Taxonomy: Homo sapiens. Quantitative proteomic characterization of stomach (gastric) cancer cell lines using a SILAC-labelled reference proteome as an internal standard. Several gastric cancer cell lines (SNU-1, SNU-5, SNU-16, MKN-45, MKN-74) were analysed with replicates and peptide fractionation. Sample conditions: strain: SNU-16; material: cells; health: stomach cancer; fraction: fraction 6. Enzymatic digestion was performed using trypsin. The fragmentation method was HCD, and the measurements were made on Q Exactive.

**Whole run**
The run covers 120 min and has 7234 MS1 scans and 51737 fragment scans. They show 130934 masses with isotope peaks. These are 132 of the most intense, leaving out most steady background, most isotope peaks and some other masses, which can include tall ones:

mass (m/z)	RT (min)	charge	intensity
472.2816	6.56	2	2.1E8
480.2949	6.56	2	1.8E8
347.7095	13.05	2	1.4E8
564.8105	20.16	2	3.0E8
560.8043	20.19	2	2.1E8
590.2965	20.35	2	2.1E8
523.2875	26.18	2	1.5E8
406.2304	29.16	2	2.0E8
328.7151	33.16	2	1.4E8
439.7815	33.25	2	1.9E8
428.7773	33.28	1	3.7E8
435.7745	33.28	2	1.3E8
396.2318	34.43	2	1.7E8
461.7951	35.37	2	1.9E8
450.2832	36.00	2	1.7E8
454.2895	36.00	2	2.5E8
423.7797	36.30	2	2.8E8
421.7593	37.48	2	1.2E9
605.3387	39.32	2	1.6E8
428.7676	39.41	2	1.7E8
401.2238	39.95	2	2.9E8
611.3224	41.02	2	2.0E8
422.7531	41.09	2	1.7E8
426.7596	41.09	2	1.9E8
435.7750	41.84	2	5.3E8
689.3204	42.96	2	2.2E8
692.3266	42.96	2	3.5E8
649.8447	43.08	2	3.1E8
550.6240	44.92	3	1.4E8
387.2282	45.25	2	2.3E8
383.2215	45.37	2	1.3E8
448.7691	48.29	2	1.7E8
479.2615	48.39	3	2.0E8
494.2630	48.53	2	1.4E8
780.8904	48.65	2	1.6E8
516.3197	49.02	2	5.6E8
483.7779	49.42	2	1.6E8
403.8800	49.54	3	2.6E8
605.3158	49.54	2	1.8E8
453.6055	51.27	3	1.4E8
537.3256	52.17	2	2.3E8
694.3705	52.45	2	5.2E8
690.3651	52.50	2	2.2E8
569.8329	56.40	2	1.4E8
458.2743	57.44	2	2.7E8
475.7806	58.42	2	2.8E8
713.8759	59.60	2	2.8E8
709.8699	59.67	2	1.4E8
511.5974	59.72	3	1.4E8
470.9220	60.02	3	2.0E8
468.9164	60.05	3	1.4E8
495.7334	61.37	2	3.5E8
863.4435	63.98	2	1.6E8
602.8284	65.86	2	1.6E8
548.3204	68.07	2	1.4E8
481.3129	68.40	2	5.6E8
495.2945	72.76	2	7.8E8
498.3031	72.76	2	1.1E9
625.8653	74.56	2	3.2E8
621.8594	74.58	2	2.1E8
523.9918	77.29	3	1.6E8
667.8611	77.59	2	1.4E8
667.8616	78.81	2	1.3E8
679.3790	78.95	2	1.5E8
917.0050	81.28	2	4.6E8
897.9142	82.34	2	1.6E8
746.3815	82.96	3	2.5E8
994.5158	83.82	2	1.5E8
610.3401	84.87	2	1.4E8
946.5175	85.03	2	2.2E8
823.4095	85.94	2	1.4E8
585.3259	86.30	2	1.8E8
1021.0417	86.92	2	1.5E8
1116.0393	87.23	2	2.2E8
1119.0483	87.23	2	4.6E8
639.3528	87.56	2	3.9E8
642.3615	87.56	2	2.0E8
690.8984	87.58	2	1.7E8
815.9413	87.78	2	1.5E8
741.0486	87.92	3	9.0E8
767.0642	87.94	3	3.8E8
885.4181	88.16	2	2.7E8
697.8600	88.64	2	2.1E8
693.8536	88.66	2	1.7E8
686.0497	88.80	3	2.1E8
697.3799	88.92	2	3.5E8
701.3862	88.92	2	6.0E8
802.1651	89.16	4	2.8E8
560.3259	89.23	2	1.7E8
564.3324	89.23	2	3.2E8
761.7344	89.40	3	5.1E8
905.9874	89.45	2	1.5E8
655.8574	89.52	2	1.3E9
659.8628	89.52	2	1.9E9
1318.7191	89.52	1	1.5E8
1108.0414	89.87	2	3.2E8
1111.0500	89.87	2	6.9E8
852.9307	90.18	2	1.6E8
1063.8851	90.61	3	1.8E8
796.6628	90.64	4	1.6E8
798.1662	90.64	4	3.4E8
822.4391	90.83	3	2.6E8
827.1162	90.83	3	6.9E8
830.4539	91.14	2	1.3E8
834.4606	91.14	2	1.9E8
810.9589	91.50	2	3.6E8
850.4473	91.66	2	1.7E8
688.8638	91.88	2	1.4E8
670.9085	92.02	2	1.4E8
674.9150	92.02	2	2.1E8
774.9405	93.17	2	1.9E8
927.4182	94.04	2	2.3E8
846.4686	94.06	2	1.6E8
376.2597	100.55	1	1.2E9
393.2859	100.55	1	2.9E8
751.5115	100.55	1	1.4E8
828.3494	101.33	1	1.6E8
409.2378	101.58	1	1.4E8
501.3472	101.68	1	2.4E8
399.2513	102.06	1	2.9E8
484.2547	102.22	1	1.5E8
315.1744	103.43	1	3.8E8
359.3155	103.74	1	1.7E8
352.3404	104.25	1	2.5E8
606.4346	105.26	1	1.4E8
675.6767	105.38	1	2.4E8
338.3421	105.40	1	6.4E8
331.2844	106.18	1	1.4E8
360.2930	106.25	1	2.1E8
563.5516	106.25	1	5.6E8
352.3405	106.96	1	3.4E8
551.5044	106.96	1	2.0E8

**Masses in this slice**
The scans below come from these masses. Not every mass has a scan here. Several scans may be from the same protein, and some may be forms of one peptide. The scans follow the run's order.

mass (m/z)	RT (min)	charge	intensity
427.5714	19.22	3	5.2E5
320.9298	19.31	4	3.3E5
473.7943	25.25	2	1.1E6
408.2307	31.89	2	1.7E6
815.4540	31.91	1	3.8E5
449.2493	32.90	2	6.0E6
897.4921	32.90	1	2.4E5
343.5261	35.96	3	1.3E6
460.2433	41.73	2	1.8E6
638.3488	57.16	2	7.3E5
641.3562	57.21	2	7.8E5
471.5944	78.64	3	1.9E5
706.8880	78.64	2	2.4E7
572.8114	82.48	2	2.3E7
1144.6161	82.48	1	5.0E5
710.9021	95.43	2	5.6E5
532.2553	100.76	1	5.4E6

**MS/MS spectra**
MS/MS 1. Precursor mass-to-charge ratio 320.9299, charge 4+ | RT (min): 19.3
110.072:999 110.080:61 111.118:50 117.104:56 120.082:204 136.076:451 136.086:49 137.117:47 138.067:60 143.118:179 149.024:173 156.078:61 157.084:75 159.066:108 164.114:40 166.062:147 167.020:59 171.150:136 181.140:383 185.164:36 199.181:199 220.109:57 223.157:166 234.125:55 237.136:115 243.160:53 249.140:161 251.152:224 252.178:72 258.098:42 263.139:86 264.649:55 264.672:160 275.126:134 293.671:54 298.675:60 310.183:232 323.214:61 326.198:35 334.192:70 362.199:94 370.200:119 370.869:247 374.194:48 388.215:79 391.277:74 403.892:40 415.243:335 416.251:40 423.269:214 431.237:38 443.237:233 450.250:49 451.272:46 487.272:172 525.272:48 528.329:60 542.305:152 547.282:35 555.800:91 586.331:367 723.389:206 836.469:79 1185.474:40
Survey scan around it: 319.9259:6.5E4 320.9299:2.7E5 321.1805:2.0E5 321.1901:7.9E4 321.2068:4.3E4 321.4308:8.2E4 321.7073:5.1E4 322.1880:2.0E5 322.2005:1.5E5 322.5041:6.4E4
Peak assignments:
y1 +R[Label:13C(6)]	181.140
y2 +E	310.183
y3 +I	423.269
y4 +Y	586.331
y4^2	293.671
y5 +H	723.389
y5^2	362.199
y6 +L	836.469
y7^2 +H	487.272
y8^2 +H	555.800
y8^3	370.869
y9^3 +V	403.892
y1-17	164.114
y8-17^2	547.282
a2	143.118
internal-HL-28	223.157
internal-VH	237.136
internal-HL	251.152
internal-HH	275.126
internal-VHH	374.194
internal-HHLH	525.272
Imm-H	110.072
Imm-Y	136.076
Likeliest peptide: AVHHLHYIER[Label:13C(6)] [99%]
From: Small ribosomal subunit protein uS5m (MRPS5, P82675)

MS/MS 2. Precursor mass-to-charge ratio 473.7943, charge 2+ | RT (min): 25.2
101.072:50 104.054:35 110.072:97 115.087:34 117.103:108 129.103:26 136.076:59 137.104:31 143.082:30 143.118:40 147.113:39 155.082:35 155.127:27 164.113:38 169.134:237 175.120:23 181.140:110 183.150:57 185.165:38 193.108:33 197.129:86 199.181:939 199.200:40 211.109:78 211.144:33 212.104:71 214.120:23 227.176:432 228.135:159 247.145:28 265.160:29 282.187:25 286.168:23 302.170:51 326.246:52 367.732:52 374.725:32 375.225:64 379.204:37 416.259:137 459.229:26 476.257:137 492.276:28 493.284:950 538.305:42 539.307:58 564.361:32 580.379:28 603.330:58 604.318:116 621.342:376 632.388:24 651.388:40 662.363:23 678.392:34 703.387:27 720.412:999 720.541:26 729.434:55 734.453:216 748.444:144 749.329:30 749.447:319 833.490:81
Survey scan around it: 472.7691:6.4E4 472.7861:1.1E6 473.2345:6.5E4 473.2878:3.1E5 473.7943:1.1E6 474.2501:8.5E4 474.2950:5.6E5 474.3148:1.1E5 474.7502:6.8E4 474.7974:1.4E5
Peak assignments:
y1 +R[Label:13C(6)]	181.140
y2 +T	282.187
y4 +PN	493.284
y4^2	247.145
y5 +Q	621.342
y6 +V	720.412
y7 +I	833.490
b2 +LI	227.176
b3 +V	326.246
y1-17	164.113
y2-17	265.160
y3-17	379.204
y4-17	476.257
y5-18	603.330
y5-17	604.318
y5-18^2	302.170
y6-17	703.387
b7-18	748.444
a2	199.181
internal-PN	212.104
internal-VQ	228.135
Imm-Q	101.072
Likeliest peptide: LIVQPNTR[Label:13C(6)] [99%]
From: Dipeptidyl peptidase 3 (DPP3, Q9NY33)

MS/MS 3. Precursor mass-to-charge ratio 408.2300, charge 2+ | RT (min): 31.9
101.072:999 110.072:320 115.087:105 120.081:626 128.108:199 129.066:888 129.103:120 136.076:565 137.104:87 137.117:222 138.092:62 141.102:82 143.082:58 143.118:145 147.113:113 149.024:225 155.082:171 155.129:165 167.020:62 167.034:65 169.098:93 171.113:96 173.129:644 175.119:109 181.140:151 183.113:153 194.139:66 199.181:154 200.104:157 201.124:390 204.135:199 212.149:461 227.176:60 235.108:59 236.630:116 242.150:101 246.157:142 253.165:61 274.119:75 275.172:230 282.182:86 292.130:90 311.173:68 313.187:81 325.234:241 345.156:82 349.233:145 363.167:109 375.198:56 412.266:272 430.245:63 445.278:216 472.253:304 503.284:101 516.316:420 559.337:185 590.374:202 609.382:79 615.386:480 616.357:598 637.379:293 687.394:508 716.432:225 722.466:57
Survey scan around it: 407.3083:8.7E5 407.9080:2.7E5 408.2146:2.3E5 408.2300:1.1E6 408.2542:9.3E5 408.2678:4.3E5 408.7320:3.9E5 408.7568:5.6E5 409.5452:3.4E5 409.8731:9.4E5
Peak assignments:
y1 +K[Label:13C(6)15N(2)]	155.129
y2 +G	212.149
y3 +I	325.234
y4 +S	412.266
y5 +F	559.337
y6 +G	616.357
y7 +A	687.394
b2 +GA	129.066
b3 +A	200.104
y1-18	137.117
y2-18	194.139
a2	101.072
internal-GFS-18	274.119
internal-GFS	292.130
internal-AGFS	363.167
Imm-F	120.081
Likeliest peptide: GAAGFSIGK[Label:13C(6)15N(2)] [99%]
From: Small ribosomal subunit protein uS5m (MRPS5, P82675)

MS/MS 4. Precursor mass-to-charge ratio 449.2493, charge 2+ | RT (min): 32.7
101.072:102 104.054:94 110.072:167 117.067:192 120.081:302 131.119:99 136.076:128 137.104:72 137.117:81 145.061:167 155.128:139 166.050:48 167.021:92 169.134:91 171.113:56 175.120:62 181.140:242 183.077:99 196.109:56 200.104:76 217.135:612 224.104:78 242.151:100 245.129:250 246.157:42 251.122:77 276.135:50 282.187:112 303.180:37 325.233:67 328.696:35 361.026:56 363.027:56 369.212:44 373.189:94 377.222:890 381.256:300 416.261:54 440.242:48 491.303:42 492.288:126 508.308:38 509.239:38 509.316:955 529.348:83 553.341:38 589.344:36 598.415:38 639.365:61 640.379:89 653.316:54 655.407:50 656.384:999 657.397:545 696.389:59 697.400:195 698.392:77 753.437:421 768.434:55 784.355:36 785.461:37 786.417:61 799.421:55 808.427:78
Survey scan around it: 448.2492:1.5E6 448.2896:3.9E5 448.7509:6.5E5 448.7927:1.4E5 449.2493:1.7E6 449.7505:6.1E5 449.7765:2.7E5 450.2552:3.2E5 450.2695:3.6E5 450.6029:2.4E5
Peak assignments:
y1 +R[Label:13C(6)]	181.140
y2 +T	282.187
y3 +V	381.256
y4 +Q	509.316
y5 +F	656.384
y5^2	328.696
y6 +P	753.437
y6^2	377.222
b2 +GS	145.061
y4-18	491.303
y4-17	492.288
y4-18^2	246.157
b3-18	224.104
a2	117.067
precursor-18^2	440.242
internal-PF-28	217.135
internal-PF	245.129
internal-FQ	276.135
internal-PFQ	373.189
Imm-Q	101.072
Imm-F	120.081
Likeliest peptide: GSPFQVTR[Label:13C(6)] [99%]
From: Dipeptidyl peptidase 3 (DPP3, Q9NY33)

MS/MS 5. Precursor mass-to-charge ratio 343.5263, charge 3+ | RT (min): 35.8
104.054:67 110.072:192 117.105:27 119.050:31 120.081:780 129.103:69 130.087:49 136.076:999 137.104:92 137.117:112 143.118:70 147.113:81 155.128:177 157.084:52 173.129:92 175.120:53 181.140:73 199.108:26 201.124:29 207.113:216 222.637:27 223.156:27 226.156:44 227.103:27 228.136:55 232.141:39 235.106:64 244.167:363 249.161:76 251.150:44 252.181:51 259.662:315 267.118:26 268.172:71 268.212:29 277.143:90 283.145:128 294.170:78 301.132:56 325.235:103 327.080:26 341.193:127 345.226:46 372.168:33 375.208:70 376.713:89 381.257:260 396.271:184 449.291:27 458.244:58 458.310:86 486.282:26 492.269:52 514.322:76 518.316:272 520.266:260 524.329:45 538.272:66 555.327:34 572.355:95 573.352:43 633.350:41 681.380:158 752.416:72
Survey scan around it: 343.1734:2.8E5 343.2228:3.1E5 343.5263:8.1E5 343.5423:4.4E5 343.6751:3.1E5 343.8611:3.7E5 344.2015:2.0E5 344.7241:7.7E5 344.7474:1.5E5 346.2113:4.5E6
Peak assignments:
y1 +R[Label:13C(6)]	181.140
y2 +S	268.172
y3 +L	381.257
y4 +H	518.316
y4^2	259.662
y5 +Y	681.380
y5^2	341.193
y6 +A	752.416
y6^2	376.713
y7^2 +Y	458.244
y4-17^2	251.150
a2	249.161
internal-AYH	372.168
Imm-H	110.072
Imm-Y	136.076
Likeliest peptide: LYAYHLSR[Label:13C(6)] [99%]
From: Dipeptidyl peptidase 3 (DPP3, Q9NY33)

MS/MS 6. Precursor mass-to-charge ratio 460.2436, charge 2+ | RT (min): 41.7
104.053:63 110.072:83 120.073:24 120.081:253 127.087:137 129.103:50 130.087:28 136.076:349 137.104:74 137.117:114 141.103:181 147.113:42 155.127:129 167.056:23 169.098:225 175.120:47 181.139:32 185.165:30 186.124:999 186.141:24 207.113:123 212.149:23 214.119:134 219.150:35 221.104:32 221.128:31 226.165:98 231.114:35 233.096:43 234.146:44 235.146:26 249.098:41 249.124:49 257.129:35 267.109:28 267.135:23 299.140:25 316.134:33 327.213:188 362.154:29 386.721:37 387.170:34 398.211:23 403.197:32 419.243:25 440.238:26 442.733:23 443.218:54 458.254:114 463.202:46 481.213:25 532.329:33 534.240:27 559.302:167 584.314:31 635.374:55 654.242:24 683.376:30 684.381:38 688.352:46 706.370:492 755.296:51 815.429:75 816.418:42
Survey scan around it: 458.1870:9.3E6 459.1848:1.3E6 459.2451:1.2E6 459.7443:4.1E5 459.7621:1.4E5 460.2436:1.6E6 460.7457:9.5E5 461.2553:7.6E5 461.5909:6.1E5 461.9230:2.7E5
Peak assignments:
y1 +K[Label:13C(6)15N(2)]	155.127
y2 +A	226.165
y3 +T	327.213
y4 +M	458.254
y5 +T	559.302
y6 +F	706.370
b2 +NV	214.119
y1-18	137.117
y4-18	440.238
a2	186.124
internal-FT-28	221.128
internal-FT-18	231.114
internal-TM	233.096
internal-FT	249.124
internal-FTMT	481.213
Imm-M	104.053
Imm-F	120.081
Likeliest peptide: NVFTMTAK[Label:13C(6)15N(2)] [99%]
From: Small ribosomal subunit protein uS5m (MRPS5, P82675)

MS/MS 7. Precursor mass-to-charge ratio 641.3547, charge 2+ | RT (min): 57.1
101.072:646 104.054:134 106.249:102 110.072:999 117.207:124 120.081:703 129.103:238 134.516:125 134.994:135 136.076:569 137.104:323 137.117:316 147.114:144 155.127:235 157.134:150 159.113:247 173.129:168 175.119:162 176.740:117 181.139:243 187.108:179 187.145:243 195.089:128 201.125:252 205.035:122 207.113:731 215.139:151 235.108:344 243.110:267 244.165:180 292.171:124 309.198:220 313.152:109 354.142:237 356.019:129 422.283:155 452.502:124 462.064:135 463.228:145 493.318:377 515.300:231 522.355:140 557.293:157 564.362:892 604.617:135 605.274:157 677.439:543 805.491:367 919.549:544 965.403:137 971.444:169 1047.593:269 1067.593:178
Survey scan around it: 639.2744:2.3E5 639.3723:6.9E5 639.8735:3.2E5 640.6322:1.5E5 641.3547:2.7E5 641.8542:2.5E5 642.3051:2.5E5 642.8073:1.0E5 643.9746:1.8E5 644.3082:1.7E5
Peak assignments:
y1 +R[Label:13C(6)]	181.139
y2 +Q	309.198
y3 +I	422.283
y4 +A	493.318
y5 +A	564.362
y6 +I	677.439
y7 +Q	805.491
y8 +N	919.549
y9 +Q	1047.593
b2 +SF	235.108
b5 +QNQ	605.274
y2-17	292.171
a2	207.113
internal-QN	243.110
Imm-Q	101.072
Imm-F	120.081
Likeliest peptide: SFQNQIAAIQR[Label:13C(6)] [99%]
From: Integrator complex subunit 1 (INTS1, Q8N201)

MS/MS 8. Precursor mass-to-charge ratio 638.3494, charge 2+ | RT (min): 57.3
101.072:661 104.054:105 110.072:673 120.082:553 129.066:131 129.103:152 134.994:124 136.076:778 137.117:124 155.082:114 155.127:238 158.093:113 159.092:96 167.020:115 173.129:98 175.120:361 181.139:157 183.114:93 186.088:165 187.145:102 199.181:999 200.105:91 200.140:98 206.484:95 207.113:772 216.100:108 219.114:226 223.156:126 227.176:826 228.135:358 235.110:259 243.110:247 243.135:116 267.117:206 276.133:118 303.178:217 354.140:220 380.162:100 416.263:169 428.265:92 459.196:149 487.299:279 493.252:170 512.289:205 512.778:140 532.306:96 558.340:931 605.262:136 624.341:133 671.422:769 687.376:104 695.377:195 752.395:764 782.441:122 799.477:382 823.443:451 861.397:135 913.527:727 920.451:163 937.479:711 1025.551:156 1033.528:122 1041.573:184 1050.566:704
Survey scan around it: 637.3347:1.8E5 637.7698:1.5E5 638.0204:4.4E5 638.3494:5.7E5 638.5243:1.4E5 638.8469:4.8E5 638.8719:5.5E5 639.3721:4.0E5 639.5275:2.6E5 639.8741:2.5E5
Against scan 7, this peptide measures about 6.01 Da lighter. Shared peaks include that scan's b2 and b5. Shifted by that mass: scan 7's y3 to 416.263, y4 to 487.299, y5 to 558.340, y6 to 671.422, y7 to 799.477.
Peak assignments:
y1 +R	175.120
y2 +Q	303.178
y3 +I	416.263
y4 +A	487.299
y5 +A	558.340
y6 +I	671.422
y7 +Q	799.477
y8 +N	913.527
y9 +Q	1041.573
b2 +SF	235.110
b5 +QNQ	605.262
y1-17	158.093
y9-17^2	512.778
b4-18	459.196
a2	207.113
Imm-Q	101.072
Imm-F	120.082
Likeliest peptide: SFQNQIAAIQR [90%]
From: Integrator complex subunit 1 (INTS1, Q8N201)

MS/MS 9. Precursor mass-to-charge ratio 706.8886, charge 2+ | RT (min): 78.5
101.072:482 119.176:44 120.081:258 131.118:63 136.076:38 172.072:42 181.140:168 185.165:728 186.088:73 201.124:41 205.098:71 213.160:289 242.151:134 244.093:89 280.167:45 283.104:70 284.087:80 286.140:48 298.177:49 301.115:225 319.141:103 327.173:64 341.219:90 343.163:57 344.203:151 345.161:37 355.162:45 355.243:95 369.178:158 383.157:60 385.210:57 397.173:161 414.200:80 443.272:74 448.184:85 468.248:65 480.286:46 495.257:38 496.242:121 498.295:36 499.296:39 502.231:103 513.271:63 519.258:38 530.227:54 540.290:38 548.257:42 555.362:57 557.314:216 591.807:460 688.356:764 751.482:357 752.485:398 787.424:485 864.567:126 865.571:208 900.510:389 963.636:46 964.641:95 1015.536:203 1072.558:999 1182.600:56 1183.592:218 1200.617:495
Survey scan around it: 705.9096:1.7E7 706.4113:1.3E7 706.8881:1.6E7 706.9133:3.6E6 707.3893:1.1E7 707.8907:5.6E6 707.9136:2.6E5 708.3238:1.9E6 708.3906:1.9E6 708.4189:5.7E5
Peak assignments:
y1 +R[Label:13C(6)]	181.140
y2 +Y	344.203
y3 +V	443.272
y4 +N	557.314
y5 +M	688.356
y6 +V	787.424
y7 +L	900.510
y8 +D	1015.536
y9 +G	1072.558
y10 +Q	1200.617
b2 +VL	213.160
b3 +Q	341.219
b5 +GD	513.271
y2-17	327.173
y4-17	540.290
y10-18	1182.600
y10-17	1183.592
y10-18^2	591.807
b5-18	495.257
b5-17	496.242
a2	185.165
internal-QG	186.088
internal-LQ	242.151
internal-GDL	286.140
internal-QGD	301.115
internal-VMN	345.161
internal-GDLV	385.210
internal-LQGD	414.200
Imm-Q	101.072
Imm-Y	136.076
Likeliest peptide: VLQGDLVMNVYR[Label:13C(6)] [99%]
From: Fatty acid synthase (FASN, P49327)

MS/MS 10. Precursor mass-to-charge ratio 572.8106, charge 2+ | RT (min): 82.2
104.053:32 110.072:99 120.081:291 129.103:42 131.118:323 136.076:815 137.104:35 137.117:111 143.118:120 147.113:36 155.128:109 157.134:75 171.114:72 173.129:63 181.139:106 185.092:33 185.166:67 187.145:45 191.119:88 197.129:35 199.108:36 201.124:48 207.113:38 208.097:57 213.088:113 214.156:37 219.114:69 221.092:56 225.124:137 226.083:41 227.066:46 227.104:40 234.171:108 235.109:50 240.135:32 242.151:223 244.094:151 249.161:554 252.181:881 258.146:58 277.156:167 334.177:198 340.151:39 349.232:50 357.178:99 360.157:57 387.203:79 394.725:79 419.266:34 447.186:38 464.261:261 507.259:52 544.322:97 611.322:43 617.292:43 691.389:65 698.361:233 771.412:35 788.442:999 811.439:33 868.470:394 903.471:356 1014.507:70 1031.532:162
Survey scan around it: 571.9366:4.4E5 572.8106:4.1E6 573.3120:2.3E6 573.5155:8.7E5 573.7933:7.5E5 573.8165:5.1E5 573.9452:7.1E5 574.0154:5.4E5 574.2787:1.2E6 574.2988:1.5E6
Peak assignments:
y1 +R[Label:13C(6)]	181.139
y4 +SLY	544.322
y5 +F	691.389
y6 +P	788.442
y6^2	394.725
y7 +D	903.471
y8 +Q	1031.532
b2 +LQ	242.151
b3 +D	357.178
y6-17	771.412
y8-17	1014.507
y8-18^2	507.259
b2-17	225.124
b3-17	340.151
a2	214.156
internal-SL-28	173.129
internal-DP-28	185.092
internal-SL	201.124
internal-FS-28	207.113
internal-DP	213.088
internal-FS	235.109
internal-QD	244.094
internal-LY-28	249.161
internal-LY	277.156
internal-DPF	360.157
internal-DPFS	447.186
Imm-F	120.081
Imm-Y	136.076
Likeliest peptide: LQDPFSLYR[Label:13C(6)] [99%]
From: Succinate dehydrogenase [ubiquinone] iron-sulfur subunit, mitochondrial (SDHB, P21912)

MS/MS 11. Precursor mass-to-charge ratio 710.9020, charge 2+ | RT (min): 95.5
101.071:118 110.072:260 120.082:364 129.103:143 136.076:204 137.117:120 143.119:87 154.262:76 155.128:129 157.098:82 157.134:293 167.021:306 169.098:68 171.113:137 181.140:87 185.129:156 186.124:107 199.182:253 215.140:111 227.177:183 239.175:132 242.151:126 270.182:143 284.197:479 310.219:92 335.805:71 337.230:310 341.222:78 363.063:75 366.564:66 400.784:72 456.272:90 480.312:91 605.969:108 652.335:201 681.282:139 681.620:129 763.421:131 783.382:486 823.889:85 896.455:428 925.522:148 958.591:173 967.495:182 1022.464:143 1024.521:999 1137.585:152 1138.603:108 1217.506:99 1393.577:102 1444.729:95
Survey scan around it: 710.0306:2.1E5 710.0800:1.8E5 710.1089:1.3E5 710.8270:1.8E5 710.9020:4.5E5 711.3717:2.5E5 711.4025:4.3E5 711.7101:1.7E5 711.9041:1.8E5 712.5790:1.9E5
Peak assignments:
y1 +R[Label:13C(6)]	181.140
y3 +GV	337.230
y6 +AED	652.335
y7 +M	783.382
y8 +L	896.455
y9 +A	967.495
y10 +G	1024.521
y11 +L	1137.585
b2 +LG	171.113
b3 +L	284.197
a2	143.119
internal-LGA	242.151
internal-GLLG	341.222
Likeliest peptide: LGLLGALMAEDGVR[Label:13C(6)] [99%]
From: Sentrin-specific protease 3 (SENP3, Q9H4L4)

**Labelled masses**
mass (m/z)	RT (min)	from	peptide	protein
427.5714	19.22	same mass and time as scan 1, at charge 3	AVHHLHYIER[Label:13C(6)]	MRPS5
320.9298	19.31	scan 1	AVHHLHYIER[Label:13C(6)]	MRPS5
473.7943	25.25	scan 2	LIVQPNTR[Label:13C(6)]	DPP3
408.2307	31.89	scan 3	GAAGFSIGK[Label:13C(6)15N(2)]	MRPS5
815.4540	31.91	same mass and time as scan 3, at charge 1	GAAGFSIGK[Label:13C(6)15N(2)]	MRPS5
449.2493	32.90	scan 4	GSPFQVTR[Label:13C(6)]	DPP3
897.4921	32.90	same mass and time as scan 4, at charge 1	GSPFQVTR[Label:13C(6)]	DPP3
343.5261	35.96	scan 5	LYAYHLSR[Label:13C(6)]	DPP3
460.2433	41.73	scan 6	NVFTMTAK[Label:13C(6)15N(2)]	MRPS5
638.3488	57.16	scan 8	SFQNQIAAIQR	INTS1
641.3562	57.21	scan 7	SFQNQIAAIQR[Label:13C(6)]	INTS1
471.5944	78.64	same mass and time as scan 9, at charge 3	VLQGDLVMNVYR[Label:13C(6)]	FASN
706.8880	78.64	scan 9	VLQGDLVMNVYR[Label:13C(6)]	FASN
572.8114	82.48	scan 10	LQDPFSLYR[Label:13C(6)]	SDHB
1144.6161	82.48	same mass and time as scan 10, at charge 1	LQDPFSLYR[Label:13C(6)]	SDHB
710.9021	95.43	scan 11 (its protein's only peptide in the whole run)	LGLLGALMAEDGVR[Label:13C(6)]	SENP3 (rests on one peptide)
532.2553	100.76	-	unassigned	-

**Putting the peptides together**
- Scans 1, 3 and 6: 3 peptides of Small ribosomal subunit protein uS5m (MRPS5, P82675). These scans cover residues 227-234, 252-260 and 275-284 of its 430 residues.
- Scans 2, 4 and 5: 3 peptides of Dipeptidyl peptidase 3 (DPP3, Q9NY33). These scans cover residues 32-39, 241-248 and 671-678 of its 737 residues.